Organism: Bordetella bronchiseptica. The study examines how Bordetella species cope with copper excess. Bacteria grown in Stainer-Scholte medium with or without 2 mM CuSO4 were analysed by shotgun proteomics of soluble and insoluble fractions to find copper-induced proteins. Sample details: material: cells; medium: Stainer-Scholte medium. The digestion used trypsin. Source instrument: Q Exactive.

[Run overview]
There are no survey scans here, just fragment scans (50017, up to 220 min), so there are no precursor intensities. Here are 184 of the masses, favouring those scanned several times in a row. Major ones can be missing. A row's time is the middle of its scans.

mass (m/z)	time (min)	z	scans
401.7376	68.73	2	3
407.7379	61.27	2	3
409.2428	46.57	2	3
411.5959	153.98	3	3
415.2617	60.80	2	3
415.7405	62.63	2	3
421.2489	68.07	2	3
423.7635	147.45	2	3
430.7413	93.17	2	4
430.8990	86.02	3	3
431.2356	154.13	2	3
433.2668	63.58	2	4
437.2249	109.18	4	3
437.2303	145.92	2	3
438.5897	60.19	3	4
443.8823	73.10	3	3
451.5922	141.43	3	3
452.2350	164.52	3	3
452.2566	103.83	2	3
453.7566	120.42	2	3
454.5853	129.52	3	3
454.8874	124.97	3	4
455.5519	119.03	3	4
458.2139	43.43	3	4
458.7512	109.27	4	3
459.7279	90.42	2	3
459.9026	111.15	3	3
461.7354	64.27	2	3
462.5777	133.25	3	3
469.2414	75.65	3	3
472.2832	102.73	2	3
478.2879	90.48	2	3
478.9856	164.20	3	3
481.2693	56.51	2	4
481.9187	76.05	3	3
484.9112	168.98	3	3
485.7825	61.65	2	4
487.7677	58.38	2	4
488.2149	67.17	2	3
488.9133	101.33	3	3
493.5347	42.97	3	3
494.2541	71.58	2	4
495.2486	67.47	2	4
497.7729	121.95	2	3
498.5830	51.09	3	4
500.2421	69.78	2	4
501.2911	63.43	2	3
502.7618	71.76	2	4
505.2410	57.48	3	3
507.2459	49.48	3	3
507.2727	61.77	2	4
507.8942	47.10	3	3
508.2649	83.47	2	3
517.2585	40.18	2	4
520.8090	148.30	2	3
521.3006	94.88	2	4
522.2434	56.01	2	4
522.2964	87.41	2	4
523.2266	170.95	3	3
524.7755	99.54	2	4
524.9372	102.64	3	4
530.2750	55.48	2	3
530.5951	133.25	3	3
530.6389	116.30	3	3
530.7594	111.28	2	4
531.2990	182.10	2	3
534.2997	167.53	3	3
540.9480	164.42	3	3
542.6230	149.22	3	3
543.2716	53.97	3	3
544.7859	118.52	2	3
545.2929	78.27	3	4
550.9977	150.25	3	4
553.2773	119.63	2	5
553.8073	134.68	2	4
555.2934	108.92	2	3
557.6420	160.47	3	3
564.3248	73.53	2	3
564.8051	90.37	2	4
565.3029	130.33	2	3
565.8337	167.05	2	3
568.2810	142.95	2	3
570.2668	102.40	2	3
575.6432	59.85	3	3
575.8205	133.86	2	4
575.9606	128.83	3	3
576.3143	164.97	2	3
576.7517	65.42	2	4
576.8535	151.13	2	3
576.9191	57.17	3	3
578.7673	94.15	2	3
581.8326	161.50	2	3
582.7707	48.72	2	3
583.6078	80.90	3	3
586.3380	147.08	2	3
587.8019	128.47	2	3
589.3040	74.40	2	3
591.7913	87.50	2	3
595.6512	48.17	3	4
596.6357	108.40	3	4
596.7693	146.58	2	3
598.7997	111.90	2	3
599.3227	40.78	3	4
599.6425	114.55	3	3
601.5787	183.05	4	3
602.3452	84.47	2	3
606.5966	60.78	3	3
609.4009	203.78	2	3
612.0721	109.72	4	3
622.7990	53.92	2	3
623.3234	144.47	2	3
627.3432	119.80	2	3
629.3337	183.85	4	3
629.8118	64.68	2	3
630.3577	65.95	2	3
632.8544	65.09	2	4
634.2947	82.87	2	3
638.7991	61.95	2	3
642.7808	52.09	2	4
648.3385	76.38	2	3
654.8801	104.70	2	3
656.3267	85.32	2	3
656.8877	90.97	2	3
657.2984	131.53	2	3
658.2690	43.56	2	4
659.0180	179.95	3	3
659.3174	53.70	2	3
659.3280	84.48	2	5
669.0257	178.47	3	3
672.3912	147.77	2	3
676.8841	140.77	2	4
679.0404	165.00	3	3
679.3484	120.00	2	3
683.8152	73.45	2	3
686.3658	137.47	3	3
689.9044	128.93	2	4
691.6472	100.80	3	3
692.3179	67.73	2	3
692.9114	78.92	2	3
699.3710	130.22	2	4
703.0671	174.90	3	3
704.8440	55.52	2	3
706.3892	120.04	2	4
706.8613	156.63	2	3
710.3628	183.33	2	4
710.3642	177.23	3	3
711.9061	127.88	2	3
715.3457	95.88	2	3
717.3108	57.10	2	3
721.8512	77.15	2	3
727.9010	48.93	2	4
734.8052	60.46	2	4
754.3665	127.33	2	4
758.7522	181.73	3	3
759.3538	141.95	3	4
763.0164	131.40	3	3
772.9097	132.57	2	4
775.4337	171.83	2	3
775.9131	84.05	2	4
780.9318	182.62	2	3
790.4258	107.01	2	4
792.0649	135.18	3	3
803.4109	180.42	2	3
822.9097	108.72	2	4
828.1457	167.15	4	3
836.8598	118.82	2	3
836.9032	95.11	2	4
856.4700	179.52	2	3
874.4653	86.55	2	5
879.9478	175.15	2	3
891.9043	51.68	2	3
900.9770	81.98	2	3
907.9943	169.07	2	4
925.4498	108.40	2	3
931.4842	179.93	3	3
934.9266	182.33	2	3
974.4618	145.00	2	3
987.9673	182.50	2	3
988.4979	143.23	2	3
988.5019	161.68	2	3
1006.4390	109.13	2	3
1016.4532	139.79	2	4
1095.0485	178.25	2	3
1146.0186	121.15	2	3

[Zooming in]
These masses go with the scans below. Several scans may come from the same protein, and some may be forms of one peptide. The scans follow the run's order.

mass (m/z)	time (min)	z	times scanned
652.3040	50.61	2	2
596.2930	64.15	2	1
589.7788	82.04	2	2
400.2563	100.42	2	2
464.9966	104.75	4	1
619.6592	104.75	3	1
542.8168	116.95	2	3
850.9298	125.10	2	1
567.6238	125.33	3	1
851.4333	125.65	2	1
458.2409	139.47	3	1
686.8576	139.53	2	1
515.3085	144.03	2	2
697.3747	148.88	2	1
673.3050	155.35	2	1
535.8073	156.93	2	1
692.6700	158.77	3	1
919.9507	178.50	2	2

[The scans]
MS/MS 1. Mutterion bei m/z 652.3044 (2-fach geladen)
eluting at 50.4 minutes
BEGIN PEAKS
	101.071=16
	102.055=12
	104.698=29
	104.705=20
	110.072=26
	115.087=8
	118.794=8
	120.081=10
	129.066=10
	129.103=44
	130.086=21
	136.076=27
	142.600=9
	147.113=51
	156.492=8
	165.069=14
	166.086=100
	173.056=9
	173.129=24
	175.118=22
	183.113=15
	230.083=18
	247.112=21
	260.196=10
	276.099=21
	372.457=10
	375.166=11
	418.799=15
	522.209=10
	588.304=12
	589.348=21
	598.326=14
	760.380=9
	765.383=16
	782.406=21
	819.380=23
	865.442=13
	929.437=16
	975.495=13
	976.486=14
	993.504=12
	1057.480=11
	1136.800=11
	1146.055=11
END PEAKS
Suggested sequence: VM(ox)QM(ox)QGSSYIK (0.99)
Protein: Glycosyl hydrolase (BB4172, A0A0H3LWI1)
Peaks accounted for: [(101.071, "Q immonium"), (129.103, "y1-H2O"), (130.086, "y1-NH3"), (136.076, "Y immonium"), (147.113, "y1"), (183.113, "b2-CH4SO"), (247.112, "b2"), (260.196, "y2"), (375.166, "b3"), (522.209, "b4"), (765.383, "y7-NH3"), (782.406, "y7"), (865.442, "y8-CH4SO"), (929.437, "y8"), (993.504, "y9-CH4SO"), (1057.480, "y9")]

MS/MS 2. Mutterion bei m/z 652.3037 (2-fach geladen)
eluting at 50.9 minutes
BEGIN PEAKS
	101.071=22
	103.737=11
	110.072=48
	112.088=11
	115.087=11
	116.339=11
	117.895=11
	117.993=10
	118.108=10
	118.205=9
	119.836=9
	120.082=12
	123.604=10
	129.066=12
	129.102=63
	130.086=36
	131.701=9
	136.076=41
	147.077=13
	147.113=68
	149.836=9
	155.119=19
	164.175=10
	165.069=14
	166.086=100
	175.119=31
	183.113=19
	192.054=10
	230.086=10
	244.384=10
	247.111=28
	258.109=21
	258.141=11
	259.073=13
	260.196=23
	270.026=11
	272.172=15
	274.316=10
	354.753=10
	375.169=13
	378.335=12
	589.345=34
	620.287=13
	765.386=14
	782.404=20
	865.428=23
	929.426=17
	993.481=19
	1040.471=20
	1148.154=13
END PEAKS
The same precursor as scan 1. Recurring here: scan 1's b2, b3, y1, y2 and y7.
Suggested sequence: VM(ox)QM(ox)QGSSYIK (0.99)
Protein: Glycosyl hydrolase (BB4172, A0A0H3LWI1)
Peaks accounted for: [(101.071, "Q immonium"), (129.102, "y1-H2O"), (130.086, "y1-NH3"), (136.076, "Y immonium"), (147.113, "y1"), (183.113, "b2-CH4SO"), (247.111, "b2"), (260.196, "y2"), (375.169, "b3"), (782.404, "y7"), (1040.471, "y9-NH3")]

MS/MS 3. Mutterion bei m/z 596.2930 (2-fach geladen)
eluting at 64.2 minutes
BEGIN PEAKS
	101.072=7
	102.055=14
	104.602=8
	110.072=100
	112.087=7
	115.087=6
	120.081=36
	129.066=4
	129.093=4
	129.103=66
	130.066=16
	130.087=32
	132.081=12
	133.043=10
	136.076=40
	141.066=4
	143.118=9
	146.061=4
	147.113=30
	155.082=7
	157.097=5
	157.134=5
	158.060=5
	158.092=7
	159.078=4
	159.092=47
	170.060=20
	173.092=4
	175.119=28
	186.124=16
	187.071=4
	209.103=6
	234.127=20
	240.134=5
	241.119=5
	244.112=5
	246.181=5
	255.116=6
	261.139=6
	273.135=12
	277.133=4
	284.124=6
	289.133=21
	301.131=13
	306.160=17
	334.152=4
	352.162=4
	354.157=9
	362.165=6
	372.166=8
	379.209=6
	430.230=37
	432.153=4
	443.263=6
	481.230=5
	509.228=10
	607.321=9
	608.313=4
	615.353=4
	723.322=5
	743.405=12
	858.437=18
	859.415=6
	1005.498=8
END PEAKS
Suggested sequence: WFDGAGKPGEK (0.99)
Protein: PF12447 family protein (L490_4310, A0ABR4RJ94)
Peaks accounted for: [(102.055, "E immonium"), (120.081, "F immonium"), (129.103, "y1-H2O"), (130.087, "y1-NH3"), (147.113, "y1"), (159.092, "W immonium"), (284.124, "int PGE"), (306.160, "a2"), (334.152, "b2"), (430.230, "y4"), (615.353, "y6"), (743.405, "y8"), (858.437, "y9"), (859.415, "b8"), (1005.498, "y10")]

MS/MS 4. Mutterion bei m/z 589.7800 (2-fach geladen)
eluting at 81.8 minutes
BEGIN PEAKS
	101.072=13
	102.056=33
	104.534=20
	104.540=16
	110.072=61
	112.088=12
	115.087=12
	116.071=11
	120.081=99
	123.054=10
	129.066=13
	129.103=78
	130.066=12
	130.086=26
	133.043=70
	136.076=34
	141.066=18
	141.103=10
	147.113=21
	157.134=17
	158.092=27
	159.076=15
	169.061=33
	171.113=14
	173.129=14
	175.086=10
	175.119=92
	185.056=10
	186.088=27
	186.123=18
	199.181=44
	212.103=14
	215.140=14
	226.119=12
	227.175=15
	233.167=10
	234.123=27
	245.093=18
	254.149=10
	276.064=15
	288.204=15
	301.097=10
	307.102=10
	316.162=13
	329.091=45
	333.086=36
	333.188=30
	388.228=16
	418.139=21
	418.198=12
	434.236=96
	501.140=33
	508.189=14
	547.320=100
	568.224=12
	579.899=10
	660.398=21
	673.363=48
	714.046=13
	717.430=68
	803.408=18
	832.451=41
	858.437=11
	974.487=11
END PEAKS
Suggested sequence: EGC(cam)DGLITSAR (0.99)
Protein: PF12447 family protein (L490_4310, A0ABR4RJ94)
Peaks accounted for: [(102.056, "a1"), (112.088, "R-NH3 immonium"), (133.043, "C(cam) immonium"), (158.092, "y1-NH3"), (159.076, "a2"), (169.061, "b2-H2O"), (175.119, "y1"), (316.162, "y3-NH3"), (329.091, "b3-H2O"), (333.086, "int GC(cam)D"), (333.188, "y3"), (434.236, "y4"), (501.140, "b5-H2O"), (547.320, "y5"), (660.398, "y6"), (717.430, "y7"), (832.451, "y8")]

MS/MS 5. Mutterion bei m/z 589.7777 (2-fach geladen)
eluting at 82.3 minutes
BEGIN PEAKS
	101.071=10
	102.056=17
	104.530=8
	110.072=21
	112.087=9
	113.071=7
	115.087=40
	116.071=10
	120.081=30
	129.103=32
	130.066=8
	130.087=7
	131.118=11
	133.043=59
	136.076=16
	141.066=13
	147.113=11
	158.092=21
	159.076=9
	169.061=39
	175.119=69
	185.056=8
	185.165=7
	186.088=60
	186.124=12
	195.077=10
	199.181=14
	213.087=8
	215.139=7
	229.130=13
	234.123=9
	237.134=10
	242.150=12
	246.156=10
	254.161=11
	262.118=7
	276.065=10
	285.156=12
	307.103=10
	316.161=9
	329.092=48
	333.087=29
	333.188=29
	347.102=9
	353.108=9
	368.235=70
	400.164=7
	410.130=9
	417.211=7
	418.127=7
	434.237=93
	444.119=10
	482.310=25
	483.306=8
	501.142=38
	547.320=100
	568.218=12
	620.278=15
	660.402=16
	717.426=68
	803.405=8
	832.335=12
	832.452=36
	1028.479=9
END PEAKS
Same precursor as scan 4. Recurring here: that scan's y1, y3, y4, y5, y6, y7 and y8.
Suggested sequence: EGC(cam)DGLITSAR (0.99)
Protein: PF12447 family protein (L490_4310, A0ABR4RJ94)
Peaks accounted for: [(102.056, "a1"), (112.087, "R-NH3 immonium"), (133.043, "C(cam) immonium"), (158.092, "y1-NH3"), (159.076, "a2"), (169.061, "b2-H2O"), (175.119, "y1"), (215.139, "int IT"), (229.130, "y2-NH3"), (246.156, "y2"), (276.065, "int C(cam)D"), (316.161, "y3-NH3"), (329.092, "b3-H2O"), (333.087, "int GC(cam)D"), (333.188, "y3"), (347.102, "b3"), (417.211, "y4-NH3"), (434.237, "y4"), (444.119, "b4-H2O"), (501.142, "b5-H2O"), (547.320, "y5"), (660.402, "y6"), (717.426, "y7"), (832.452, "y8")]

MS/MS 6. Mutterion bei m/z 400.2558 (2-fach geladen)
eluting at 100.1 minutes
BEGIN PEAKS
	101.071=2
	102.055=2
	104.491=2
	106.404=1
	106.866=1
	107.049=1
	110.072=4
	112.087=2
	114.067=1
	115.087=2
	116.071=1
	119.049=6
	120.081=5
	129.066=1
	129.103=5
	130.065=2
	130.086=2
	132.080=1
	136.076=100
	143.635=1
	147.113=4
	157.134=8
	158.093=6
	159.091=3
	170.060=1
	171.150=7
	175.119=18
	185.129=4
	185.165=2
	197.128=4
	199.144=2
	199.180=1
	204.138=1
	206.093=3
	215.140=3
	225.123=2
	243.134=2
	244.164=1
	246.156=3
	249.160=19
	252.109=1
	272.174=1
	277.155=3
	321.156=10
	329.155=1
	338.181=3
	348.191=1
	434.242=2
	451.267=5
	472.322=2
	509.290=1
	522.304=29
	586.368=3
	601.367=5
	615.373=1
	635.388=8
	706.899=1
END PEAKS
Suggested sequence: VVELLAR (0.80); alternatively VVELALR (0.10)
Another sequence also explains some of the peaks.
Protein: PF12447 family protein (L490_4310, A0ABR4RJ94), if the peptide is right
Peaks accounted for (best match): [(102.055, "E immonium"), (112.087, "R-NH3 immonium"), (158.093, "y1-NH3"), (171.150, "a2"), (175.119, "y1"), (199.144, "b2"), (246.156, "y2"), (472.322, "y4"), (601.367, "y5")]

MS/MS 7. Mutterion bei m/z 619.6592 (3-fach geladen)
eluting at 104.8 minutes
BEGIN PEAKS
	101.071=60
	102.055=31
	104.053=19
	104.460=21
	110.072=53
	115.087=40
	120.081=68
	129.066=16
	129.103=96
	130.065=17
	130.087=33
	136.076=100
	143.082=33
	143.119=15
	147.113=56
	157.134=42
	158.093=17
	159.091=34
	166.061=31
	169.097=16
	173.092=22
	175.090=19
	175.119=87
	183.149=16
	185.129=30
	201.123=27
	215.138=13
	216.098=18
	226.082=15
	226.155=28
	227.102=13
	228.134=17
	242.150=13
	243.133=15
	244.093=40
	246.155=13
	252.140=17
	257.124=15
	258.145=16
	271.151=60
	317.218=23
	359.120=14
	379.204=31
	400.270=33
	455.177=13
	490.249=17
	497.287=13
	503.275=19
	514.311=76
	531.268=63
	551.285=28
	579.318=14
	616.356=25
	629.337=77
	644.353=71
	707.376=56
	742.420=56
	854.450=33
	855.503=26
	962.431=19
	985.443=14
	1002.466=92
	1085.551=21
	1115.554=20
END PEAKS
Suggested sequence: RNPYLQDDLLDNPKR (0.99)
Protein: PF12447 family protein (L490_4310, A0ABR4RJ94)
Peaks accounted for: [(101.071, "Q immonium"), (136.076, "Y immonium"), (158.093, "y1-NH3"), (175.119, "y1"), (271.151, "b2"), (359.120, "int QDD"), (400.270, "y3"), (497.287, "y4-NH3"), (503.275, "a4"), (514.311, "y4"), (531.268, "b4"), (616.356, "a5"), (629.337, "y5"), (644.353, "b5"), (742.420, "y6"), (855.503, "y7"), (985.443, "b8-NH3"), (1002.466, "b8"), (1085.551, "y9"), (1115.554, "b9")]
Further peaks fit a co-eluting peptide: AANEFGVTATMK, charge 2, m/z 620.30; its peaks: b2 143.082, y1 147.113, b3 257.124, y3 379.204, y5 551.285, y7 707.376, y8 854.450

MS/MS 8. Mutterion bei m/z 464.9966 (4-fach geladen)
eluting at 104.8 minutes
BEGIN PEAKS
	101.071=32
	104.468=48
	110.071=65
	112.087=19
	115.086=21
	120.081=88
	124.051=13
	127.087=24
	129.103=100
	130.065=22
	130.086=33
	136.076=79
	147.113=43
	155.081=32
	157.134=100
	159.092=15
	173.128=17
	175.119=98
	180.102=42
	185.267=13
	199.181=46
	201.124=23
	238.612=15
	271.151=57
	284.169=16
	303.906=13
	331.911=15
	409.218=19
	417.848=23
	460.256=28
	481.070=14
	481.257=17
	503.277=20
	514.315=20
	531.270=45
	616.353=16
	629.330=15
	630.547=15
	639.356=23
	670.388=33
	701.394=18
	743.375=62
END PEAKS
Same neutral mass as scan 7, in a different charge state and at about the same time. Recurring here: scan 7's b2, b4, y1, y4 and y5.
Suggested sequence: RNPYLQDDLLDNPKR (0.90)
Protein: PF12447 family protein (L490_4310, A0ABR4RJ94)
Peaks accounted for: [(101.071, "Q immonium"), (112.087, "R-NH3 immonium"), (136.076, "Y immonium"), (175.119, "y1"), (271.151, "b2"), (514.315, "y4"), (531.270, "b4"), (629.330, "y5")]

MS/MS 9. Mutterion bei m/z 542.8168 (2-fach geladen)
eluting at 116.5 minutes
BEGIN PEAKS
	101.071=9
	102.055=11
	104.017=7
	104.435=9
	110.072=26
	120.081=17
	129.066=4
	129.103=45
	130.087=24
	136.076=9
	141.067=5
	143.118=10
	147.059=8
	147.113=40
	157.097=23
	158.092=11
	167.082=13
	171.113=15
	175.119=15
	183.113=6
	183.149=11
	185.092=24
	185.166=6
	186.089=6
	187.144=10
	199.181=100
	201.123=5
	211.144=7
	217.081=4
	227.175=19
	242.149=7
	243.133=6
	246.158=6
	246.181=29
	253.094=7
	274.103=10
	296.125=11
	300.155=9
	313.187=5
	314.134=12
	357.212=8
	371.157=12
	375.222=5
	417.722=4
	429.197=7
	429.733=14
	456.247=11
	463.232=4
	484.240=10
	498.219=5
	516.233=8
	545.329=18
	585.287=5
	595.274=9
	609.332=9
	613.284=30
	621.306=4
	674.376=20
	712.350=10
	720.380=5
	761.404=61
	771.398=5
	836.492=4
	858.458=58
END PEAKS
Suggested sequence: ILPSEGLEVK (0.99)
Protein: Glycosyl hydrolase (BB4172, A0A0H3LWI1)
Peaks accounted for: [(102.055, "E immonium"), (129.103, "y1-H2O"), (130.087, "y1-NH3"), (143.118, "int GL-CO"), (147.113, "y1"), (157.097, "int PS-CO"), (167.082, "int PS-H2O"), (171.113, "int GL"), (183.149, "int LP-CO"), (185.092, "int PS"), (199.181, "a2"), (211.144, "int LP"), (217.081, "int SE"), (227.175, "b2"), (243.133, "int LE"), (246.181, "y2"), (274.103, "int SEG"), (296.125, "int PSE-H2O"), (300.155, "int EGL"), (314.134, "int PSE"), (357.212, "y3-H2O"), (371.157, "int PSEG"), (375.222, "y3"), (429.197, "int EGLE"), (429.733, "y8++"), (484.240, "int PSEGL"), (545.329, "y5"), (613.284, "int PSEGLE"), (674.376, "y6"), (761.404, "y7"), (858.458, "y8")]

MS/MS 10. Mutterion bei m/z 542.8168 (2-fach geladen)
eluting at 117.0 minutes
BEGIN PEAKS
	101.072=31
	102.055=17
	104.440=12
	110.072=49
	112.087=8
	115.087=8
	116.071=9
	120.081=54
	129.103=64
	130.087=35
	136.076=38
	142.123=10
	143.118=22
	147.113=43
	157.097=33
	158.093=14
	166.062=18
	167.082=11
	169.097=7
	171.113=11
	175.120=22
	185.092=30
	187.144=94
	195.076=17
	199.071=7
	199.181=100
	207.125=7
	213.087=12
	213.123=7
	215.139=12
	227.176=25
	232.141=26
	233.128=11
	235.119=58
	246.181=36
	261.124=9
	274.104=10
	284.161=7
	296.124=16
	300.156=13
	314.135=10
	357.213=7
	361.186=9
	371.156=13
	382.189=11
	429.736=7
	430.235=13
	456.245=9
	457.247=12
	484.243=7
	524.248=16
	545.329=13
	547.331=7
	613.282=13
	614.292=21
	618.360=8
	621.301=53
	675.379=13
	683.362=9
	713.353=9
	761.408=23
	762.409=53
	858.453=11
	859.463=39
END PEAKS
The same precursor as scan 9. Recurring here: that scan's b2, y1, y2, y5, y7, y8 and y8++.
Suggested sequence: ILPSEGLEVK (0.99)
Protein: Glycosyl hydrolase (BB4172, A0A0H3LWI1)
Peaks accounted for: [(102.055, "E immonium"), (129.103, "y1-H2O"), (130.087, "y1-NH3"), (147.113, "y1"), (199.181, "a2"), (227.176, "b2"), (246.181, "y2"), (274.104, "int SEG"), (296.124, "int PSE-H2O"), (300.156, "int EGL"), (314.135, "int PSE"), (357.213, "y3-H2O"), (371.156, "int PSEG"), (429.736, "y8++"), (484.243, "int PSEGL"), (545.329, "y5"), (613.282, "int PSEGLE"), (761.408, "y7"), (858.453, "y8")]

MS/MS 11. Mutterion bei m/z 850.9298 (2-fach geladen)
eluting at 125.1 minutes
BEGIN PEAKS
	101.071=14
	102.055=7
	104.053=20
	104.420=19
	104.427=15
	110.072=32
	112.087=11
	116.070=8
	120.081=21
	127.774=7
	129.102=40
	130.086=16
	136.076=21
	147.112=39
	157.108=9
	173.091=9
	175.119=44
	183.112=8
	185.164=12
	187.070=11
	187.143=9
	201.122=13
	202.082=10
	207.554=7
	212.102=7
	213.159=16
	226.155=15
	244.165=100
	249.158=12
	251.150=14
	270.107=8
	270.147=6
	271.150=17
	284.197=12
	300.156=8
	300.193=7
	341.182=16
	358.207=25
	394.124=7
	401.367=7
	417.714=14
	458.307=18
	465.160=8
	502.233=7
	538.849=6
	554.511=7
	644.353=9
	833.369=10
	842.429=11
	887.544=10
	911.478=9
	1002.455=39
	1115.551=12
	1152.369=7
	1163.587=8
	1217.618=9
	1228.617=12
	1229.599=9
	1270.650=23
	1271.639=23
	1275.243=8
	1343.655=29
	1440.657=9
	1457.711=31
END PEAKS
Compared with scan 7, this peptide measures about 156.11 Da lighter. The peaks in common include scan 7's b2, b5, b8 and b9. Moved by the same mass: scan 7's y3 to 244.165 (y2 here), y4 to 358.207 (y3 here).
Suggested sequence: RNPYLQDDLLDNPK (0.99)
Protein: PF12447 family protein (L490_4310, A0ABR4RJ94)
Peaks accounted for: [(101.071, "Q immonium"), (112.087, "R-NH3 immonium"), (129.102, "y1-H2O"), (130.086, "y1-NH3"), (136.076, "Y immonium"), (147.112, "y1"), (226.155, "y2-H2O"), (244.165, "y2"), (271.150, "b2"), (341.182, "y3-NH3"), (358.207, "y3"), (644.353, "b5"), (842.429, "p-NH3++"), (1002.455, "b8"), (1115.551, "b9"), (1228.617, "b10"), (1343.655, "b11"), (1440.657, "b12-NH3"), (1457.711, "b12")]

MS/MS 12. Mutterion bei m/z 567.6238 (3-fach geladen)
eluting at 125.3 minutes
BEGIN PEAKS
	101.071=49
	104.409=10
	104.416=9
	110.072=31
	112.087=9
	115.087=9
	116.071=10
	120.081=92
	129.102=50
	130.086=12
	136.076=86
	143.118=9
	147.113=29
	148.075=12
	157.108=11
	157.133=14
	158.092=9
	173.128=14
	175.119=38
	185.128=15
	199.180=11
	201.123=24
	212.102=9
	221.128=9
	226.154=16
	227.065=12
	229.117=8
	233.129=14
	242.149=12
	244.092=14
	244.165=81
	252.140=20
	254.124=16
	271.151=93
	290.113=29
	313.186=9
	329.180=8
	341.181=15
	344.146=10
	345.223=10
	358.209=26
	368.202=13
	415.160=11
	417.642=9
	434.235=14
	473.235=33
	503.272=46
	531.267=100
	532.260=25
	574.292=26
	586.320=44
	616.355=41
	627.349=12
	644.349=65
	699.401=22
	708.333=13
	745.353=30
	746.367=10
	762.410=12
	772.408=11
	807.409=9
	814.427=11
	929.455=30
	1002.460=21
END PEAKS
The same neutral mass as scan 11, in a different charge state and at about the same time. Recurring here: scan 11's b2, b5, b8, y1, y2 and y3.
Suggested sequence: RNPYLQDDLLDNPK (0.99)
Protein: PF12447 family protein (L490_4310, A0ABR4RJ94)
Peaks accounted for: [(101.071, "Q immonium"), (112.087, "R-NH3 immonium"), (129.102, "y1-H2O"), (130.086, "y1-NH3"), (136.076, "Y immonium"), (147.113, "y1"), (201.123, "int DL-CO"), (212.102, "int NP"), (226.154, "y2-H2O"), (229.117, "int DL"), (242.149, "int LQ"), (244.092, "int QD"), (244.165, "y2"), (254.124, "b2-NH3"), (271.151, "b2"), (341.181, "y3-NH3"), (344.146, "int DDL"), (358.209, "y3"), (368.202, "b3"), (473.235, "y4"), (503.272, "a4"), (531.267, "b4"), (586.320, "y5"), (616.355, "a5"), (644.349, "b5"), (699.401, "y6"), (772.408, "b6"), (814.427, "y7"), (929.455, "y8"), (1002.460, "b8")]

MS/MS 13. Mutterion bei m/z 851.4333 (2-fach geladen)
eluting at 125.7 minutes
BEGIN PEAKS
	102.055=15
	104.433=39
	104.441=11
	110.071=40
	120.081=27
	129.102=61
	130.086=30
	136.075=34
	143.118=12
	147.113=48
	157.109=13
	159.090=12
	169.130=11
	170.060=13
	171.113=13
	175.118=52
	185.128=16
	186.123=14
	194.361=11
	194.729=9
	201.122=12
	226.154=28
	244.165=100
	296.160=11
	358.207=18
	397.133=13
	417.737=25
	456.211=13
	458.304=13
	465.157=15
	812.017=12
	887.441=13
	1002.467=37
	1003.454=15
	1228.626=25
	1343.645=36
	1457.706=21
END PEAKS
Suggested sequence: RNPYLQDDLLDNPK with an M+1 precursor (0.90)
Protein: PF12447 family protein (L490_4310, A0ABR4RJ94)
Peaks accounted for: [(129.102, "y1-H2O"), (130.086, "y1-NH3"), (136.075, "Y immonium"), (147.113, "y1"), (226.154, "y2-H2O"), (244.165, "y2"), (358.207, "y3"), (456.211, "y4-NH3"), (887.441, "b7"), (1002.467, "b8"), (1228.626, "b10"), (1343.645, "b11"), (1457.706, "b12")]

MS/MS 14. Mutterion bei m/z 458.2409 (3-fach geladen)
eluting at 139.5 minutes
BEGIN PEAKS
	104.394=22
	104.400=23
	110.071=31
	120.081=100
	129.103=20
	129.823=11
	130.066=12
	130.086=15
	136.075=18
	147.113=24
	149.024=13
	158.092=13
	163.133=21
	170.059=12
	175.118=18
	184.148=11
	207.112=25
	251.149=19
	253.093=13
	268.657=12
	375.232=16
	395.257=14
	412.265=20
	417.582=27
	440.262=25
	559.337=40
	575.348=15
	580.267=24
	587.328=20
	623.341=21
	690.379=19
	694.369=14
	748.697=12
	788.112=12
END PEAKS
Suggested sequence: IHDVDVASFELK (0.99)
Protein: PF12447 family protein (L490_4310, A0ABR4RJ94)
Peaks accounted for: [(110.071, "H immonium"), (120.081, "F immonium"), (129.103, "y1-H2O"), (130.086, "y1-NH3"), (147.113, "y1"), (251.149, "b2"), (268.657, "y4++"), (580.267, "b5"), (623.341, "y5"), (694.369, "y6")]

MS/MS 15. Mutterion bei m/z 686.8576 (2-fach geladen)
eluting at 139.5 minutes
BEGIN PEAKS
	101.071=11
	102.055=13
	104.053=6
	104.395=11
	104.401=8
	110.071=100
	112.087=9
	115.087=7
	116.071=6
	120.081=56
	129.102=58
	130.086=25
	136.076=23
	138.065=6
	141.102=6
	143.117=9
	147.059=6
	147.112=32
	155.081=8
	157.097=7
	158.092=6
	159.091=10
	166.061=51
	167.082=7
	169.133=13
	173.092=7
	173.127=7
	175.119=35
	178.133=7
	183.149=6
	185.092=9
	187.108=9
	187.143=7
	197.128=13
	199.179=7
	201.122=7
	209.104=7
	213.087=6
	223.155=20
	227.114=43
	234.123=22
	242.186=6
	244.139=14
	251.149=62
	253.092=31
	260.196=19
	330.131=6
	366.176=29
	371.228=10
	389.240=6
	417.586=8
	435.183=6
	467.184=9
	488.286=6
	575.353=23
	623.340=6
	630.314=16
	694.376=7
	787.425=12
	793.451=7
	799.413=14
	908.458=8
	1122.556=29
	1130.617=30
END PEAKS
The same neutral mass as scan 14, in a different charge state and at about the same time. The peaks in common include that scan's b2, y1, y5 and y6.
Suggested sequence: IHDVDVASFELK (0.99)
Protein: PF12447 family protein (L490_4310, A0ABR4RJ94)
Peaks accounted for: [(102.055, "E immonium"), (110.071, "H immonium"), (120.081, "F immonium"), (129.102, "y1-H2O"), (130.086, "y1-NH3"), (147.112, "y1"), (223.155, "a2"), (242.186, "y2-H2O"), (251.149, "b2"), (253.092, "int HD"), (260.196, "y2"), (330.131, "int DVD"), (366.176, "b3"), (371.228, "y3-H2O"), (389.240, "y3"), (435.183, "int ASFE"), (467.184, "int HDVD"), (623.340, "y5"), (630.314, "y11++"), (694.376, "y6"), (793.451, "y7"), (908.458, "y8"), (1122.556, "y10")]

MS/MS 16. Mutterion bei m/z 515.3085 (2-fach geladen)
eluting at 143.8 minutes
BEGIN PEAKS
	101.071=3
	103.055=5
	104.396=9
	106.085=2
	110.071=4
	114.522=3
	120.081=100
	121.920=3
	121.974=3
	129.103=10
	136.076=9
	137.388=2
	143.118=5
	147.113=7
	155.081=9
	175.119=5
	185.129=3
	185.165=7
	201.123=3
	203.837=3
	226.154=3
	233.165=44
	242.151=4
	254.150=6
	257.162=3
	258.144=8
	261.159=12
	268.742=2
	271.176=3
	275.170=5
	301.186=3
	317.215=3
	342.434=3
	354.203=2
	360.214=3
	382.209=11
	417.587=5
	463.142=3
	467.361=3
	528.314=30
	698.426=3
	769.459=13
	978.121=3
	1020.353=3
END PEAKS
Suggested sequence: FLAGLPGVQK (0.99)
Protein: PF12447 family protein (L490_4310, A0ABR4RJ94)
Peaks accounted for: [(101.071, "Q immonium"), (120.081, "F immonium"), (129.103, "y1-H2O"), (147.113, "y1"), (155.081, "int PG"), (185.129, "int LA"), (233.165, "a2"), (242.151, "int LAG"), (254.150, "int PGV"), (257.162, "y2-H2O"), (258.144, "y2-NH3"), (261.159, "b2"), (275.170, "y2"), (382.209, "int PGVQ"), (528.314, "y5"), (698.426, "y7"), (769.459, "y8")]

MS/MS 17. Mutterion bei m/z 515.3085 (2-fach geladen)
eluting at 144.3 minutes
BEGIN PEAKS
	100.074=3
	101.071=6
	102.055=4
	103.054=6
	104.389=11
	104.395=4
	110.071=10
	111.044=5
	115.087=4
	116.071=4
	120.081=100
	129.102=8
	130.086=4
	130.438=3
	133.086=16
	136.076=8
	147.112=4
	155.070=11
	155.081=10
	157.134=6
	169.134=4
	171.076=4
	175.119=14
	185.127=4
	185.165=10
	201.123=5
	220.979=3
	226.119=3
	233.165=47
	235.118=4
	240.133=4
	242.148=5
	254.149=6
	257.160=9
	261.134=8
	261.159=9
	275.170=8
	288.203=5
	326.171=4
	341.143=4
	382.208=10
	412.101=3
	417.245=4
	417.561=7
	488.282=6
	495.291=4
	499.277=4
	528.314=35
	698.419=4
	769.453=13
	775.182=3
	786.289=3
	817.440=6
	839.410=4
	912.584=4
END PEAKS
Same precursor as scan 16. Shared peaks include that scan's b2, y1, y2, y5, y7 and y8.
Suggested sequence: FLAGLPGVQK (0.99)
Protein: PF12447 family protein (L490_4310, A0ABR4RJ94)
Peaks accounted for: [(101.071, "Q immonium"), (120.081, "F immonium"), (129.102, "y1-H2O"), (130.086, "y1-NH3"), (147.112, "y1"), (155.081, "int PG"), (157.134, "int LA-CO"), (185.127, "int LA"), (233.165, "a2"), (242.148, "int LAG"), (254.149, "int PGV"), (257.160, "y2-H2O"), (261.159, "b2"), (275.170, "y2"), (382.208, "int PGVQ"), (528.314, "y5"), (698.419, "y7"), (769.453, "y8")]

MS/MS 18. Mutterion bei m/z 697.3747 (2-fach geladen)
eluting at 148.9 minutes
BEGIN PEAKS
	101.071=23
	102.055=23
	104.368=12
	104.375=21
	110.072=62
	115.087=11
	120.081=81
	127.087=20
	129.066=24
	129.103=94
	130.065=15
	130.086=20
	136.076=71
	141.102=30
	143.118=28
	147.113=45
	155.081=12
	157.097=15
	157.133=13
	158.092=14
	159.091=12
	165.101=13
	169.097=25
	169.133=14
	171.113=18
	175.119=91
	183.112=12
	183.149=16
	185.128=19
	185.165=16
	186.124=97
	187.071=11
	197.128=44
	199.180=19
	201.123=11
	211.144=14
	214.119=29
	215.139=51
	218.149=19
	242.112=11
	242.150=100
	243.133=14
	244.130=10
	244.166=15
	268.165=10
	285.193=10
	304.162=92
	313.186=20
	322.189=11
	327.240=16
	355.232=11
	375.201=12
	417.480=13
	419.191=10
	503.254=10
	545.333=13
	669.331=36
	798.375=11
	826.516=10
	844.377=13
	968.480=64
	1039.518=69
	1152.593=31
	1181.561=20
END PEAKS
Suggested sequence: GAILAGLEHLDER (0.99)
Protein: PF12447 family protein (L490_4310, A0ABR4RJ94)
Peaks accounted for: [(101.071, "a2"), (102.055, "E immonium"), (110.072, "H immonium"), (129.066, "b2"), (158.092, "y1-NH3"), (175.119, "y1"), (242.150, "b3"), (304.162, "y2"), (327.240, "a4"), (355.232, "b4"), (419.191, "y3"), (669.331, "y5"), (798.375, "y6"), (968.480, "y8"), (1039.518, "y9"), (1152.593, "y10")]

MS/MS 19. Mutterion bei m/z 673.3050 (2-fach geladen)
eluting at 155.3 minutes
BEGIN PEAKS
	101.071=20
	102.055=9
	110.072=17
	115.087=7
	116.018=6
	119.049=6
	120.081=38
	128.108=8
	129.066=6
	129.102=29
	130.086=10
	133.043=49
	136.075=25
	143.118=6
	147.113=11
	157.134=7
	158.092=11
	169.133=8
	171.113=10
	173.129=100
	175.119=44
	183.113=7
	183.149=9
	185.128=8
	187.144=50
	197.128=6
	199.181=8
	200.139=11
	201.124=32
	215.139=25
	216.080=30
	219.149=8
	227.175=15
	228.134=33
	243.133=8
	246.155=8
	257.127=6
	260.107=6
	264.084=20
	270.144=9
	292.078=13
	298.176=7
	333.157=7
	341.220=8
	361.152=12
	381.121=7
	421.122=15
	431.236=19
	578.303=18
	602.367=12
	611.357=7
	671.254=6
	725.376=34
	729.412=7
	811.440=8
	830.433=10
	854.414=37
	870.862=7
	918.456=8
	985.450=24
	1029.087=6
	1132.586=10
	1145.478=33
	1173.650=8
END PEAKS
Suggested sequence: TVC(cam)MEFFGQAR (0.99)
Protein: PF12447 family protein (L490_4310, A0ABR4RJ94)
Peaks accounted for: [(101.071, "Q immonium"), (102.055, "E immonium"), (120.081, "F immonium"), (133.043, "C(cam) immonium"), (158.092, "y1-NH3"), (173.129, "a2"), (175.119, "y1"), (183.113, "b2-H2O"), (201.124, "b2"), (246.155, "y2"), (260.107, "int VC(cam)"), (264.084, "int C(cam)M-CO"), (292.078, "int C(cam)M"), (333.157, "a3"), (361.152, "b3"), (421.122, "int C(cam)ME"), (431.236, "y4"), (578.303, "y5"), (725.376, "y6"), (854.414, "y7"), (985.450, "y8"), (1145.478, "y9")]

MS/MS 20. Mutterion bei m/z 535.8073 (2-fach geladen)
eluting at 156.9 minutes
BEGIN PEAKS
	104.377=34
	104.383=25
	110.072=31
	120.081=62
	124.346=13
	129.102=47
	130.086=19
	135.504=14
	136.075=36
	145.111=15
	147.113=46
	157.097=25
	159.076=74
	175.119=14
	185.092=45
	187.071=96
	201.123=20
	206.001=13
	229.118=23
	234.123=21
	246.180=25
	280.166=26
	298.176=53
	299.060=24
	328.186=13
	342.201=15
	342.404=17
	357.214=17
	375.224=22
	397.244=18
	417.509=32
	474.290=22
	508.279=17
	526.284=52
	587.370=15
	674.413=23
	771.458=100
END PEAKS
Suggested sequence: DAIPSIVEVK (0.99)
Protein: PF12447 family protein (L490_4310, A0ABR4RJ94)
Peaks accounted for: [(129.102, "y1-H2O"), (130.086, "y1-NH3"), (147.113, "y1"), (159.076, "a2"), (187.071, "b2"), (246.180, "y2"), (280.166, "int IPS-H2O"), (298.176, "int IPS"), (328.186, "int VEV"), (342.201, "int IVE"), (357.214, "y3-H2O"), (375.224, "y3"), (397.244, "int PSIV"), (474.290, "y4"), (526.284, "int PSIVE"), (587.370, "y5"), (674.413, "y6"), (771.458, "y7")]

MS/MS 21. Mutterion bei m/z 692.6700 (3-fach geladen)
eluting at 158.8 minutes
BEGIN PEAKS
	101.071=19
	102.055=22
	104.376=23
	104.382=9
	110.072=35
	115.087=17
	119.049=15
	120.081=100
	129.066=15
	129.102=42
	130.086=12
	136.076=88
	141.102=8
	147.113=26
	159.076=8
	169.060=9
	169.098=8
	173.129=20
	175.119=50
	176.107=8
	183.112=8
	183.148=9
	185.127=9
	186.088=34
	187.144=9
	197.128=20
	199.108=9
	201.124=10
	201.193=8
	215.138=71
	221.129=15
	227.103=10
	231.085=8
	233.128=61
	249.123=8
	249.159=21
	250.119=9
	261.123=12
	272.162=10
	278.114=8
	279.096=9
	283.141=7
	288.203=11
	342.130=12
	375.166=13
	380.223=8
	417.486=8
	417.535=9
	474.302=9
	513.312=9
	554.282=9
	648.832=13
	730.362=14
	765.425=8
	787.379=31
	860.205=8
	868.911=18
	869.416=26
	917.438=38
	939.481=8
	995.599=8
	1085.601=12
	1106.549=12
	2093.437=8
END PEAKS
Suggested sequence: EIPYNYTSFSDREIVSR (0.99)
Protein: PF12447 family protein (L490_4310, A0ABR4RJ94)
Peaks accounted for: [(102.055, "a1"), (120.081, "F immonium"), (136.076, "Y immonium"), (175.119, "y1"), (215.138, "a2"), (375.166, "int PYN"), (380.223, "y6++"), (474.302, "y4"), (648.832, "y11++"), (730.362, "y12++"), (787.379, "y13++"), (868.911, "y14++"), (869.416, "y14++ 13C"), (917.438, "y15++")]

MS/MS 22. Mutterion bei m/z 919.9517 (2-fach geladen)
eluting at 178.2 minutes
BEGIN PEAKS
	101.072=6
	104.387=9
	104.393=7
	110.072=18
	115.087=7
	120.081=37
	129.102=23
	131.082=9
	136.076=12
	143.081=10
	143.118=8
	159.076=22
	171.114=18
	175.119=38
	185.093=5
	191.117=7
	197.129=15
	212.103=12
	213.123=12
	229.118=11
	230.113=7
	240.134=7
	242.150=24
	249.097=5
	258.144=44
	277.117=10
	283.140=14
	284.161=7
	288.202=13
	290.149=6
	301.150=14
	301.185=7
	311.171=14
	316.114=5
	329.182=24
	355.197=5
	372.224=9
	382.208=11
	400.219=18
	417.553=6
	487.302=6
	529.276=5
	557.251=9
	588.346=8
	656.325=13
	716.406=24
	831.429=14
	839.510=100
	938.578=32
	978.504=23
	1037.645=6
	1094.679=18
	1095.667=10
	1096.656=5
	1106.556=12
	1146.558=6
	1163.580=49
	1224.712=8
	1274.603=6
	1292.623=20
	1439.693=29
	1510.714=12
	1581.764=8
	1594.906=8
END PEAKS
Suggested sequence: SAVAAFEGQFDQTAQLR (0.99)
Protein: PF12447 family protein (L490_4310, A0ABR4RJ94)
Peaks accounted for: [(101.072, "Q immonium"), (115.087, "int AA-CO"), (120.081, "F immonium"), (131.082, "a2"), (143.081, "int AA"), (143.118, "int AV-CO"), (159.076, "b2"), (171.114, "int AV"), (175.119, "y1"), (212.103, "int QT-H2O"), (230.113, "int QT"), (240.134, "b3-H2O"), (242.150, "int QL"), (258.144, "b3"), (277.117, "int FE"), (283.140, "int QTA-H2O"), (288.202, "y2"), (290.149, "int AAF"), (301.150, "int QTA"), (301.185, "a4"), (311.171, "b4-H2O"), (329.182, "b4"), (372.224, "a5"), (382.208, "b5-H2O"), (400.219, "b5"), (487.302, "y4"), (529.276, "b6-H2O"), (588.346, "y5"), (716.406, "y6"), (831.429, "y7"), (978.504, "y8"), (1106.556, "y9"), (1146.558, "y10-NH3"), (1163.580, "y10"), (1274.603, "y11-H2O"), (1292.623, "y11"), (1439.693, "y12"), (1510.714, "y13"), (1581.764, "y14")]

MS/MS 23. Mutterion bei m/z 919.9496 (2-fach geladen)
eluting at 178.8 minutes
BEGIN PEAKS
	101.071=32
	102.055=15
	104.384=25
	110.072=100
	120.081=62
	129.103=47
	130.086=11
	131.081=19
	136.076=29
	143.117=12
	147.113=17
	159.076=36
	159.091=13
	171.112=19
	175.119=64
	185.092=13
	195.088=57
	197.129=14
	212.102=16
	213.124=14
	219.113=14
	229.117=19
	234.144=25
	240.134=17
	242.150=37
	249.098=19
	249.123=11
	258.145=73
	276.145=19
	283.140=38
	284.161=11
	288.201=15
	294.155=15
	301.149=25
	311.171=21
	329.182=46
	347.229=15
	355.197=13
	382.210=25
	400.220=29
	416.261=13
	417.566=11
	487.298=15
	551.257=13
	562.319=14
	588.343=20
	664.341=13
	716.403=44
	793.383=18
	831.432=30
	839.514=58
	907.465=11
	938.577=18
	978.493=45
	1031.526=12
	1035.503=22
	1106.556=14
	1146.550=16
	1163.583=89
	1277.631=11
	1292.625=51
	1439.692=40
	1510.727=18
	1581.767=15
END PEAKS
The same precursor as scan 22. Recurring here: scan 22's y7, y8, y9, y10, y11, y12, y13 and y14.
Suggested sequence: SAVAAFEGQFDQTAQLR (0.90)
Protein: PF12447 family protein (L490_4310, A0ABR4RJ94)
Peaks accounted for: [(101.071, "Q immonium"), (102.055, "E immonium"), (120.081, "F immonium"), (131.081, "a2"), (143.117, "int AV-CO"), (159.076, "b2"), (171.112, "int AV"), (175.119, "y1"), (219.113, "int AF"), (240.134, "b3-H2O"), (242.150, "int QL"), (258.145, "b3"), (283.140, "int QTA-H2O"), (288.201, "y2"), (301.149, "int QTA"), (311.171, "b4-H2O"), (329.182, "b4"), (382.210, "b5-H2O"), (400.220, "b5"), (416.261, "y3"), (487.298, "y4"), (588.343, "y5"), (716.403, "y6"), (831.432, "y7"), (978.493, "y8"), (1106.556, "y9"), (1146.550, "y10-NH3"), (1163.583, "y10"), (1292.625, "y11"), (1439.692, "y12"), (1510.727, "y13"), (1581.767, "y14")]

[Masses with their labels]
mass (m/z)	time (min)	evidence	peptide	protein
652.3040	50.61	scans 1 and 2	VM(ox)QM(ox)QGSSYIK	Glycosyl hydrolase (A0A0H3LWI1)
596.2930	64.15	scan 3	WFDGAGKPGEK	PF12447 family protein (A0ABR4RJ94)
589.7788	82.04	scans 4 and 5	EGC(cam)DGLITSAR	PF12447 family protein (A0ABR4RJ94)
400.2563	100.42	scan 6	VVELLAR (uncertain)	PF12447 family protein (A0ABR4RJ94), if the peptide is right
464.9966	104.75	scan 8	RNPYLQDDLLDNPKR	PF12447 family protein (A0ABR4RJ94)
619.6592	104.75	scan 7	RNPYLQDDLLDNPKR	PF12447 family protein (A0ABR4RJ94)
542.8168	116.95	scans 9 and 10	ILPSEGLEVK	Glycosyl hydrolase (A0A0H3LWI1)
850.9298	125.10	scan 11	RNPYLQDDLLDNPK	PF12447 family protein (A0ABR4RJ94)
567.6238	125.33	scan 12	RNPYLQDDLLDNPK	PF12447 family protein (A0ABR4RJ94)
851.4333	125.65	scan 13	RNPYLQDDLLDNPK with an M+1 precursor	PF12447 family protein (A0ABR4RJ94)
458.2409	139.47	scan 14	IHDVDVASFELK	PF12447 family protein (A0ABR4RJ94)
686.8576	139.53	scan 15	IHDVDVASFELK	PF12447 family protein (A0ABR4RJ94)
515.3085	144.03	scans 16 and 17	FLAGLPGVQK	PF12447 family protein (A0ABR4RJ94)
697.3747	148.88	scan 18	GAILAGLEHLDER	PF12447 family protein (A0ABR4RJ94)
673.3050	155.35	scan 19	TVC(cam)MEFFGQAR	PF12447 family protein (A0ABR4RJ94)
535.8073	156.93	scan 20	DAIPSIVEVK	PF12447 family protein (A0ABR4RJ94)
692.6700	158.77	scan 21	EIPYNYTSFSDREIVSR	PF12447 family protein (A0ABR4RJ94)
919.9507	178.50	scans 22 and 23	SAVAAFEGQFDQTAQLR	PF12447 family protein (A0ABR4RJ94)

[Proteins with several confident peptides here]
- Scans 1, 2, 9 and 10: 2 peptides of Glycosyl hydrolase (BB4172, A0A0H3LWI1). These scans cover residues 703-713 and 720-729 of its 741 residues.
- Scans 3, 4, 5, 7, 8, 11, 12, 13, 14, 15, 16, 17, 18, 19, 20, 21, 22 and 23: 11 peptides of PF12447 family protein (L490_4310, A0ABR4RJ94). These scans cover residues 3-19, 57-71, 117-133, 328-350, 377-397, 409-429 and 440-452 of its 1299 residues. Scan 6 may belong here too.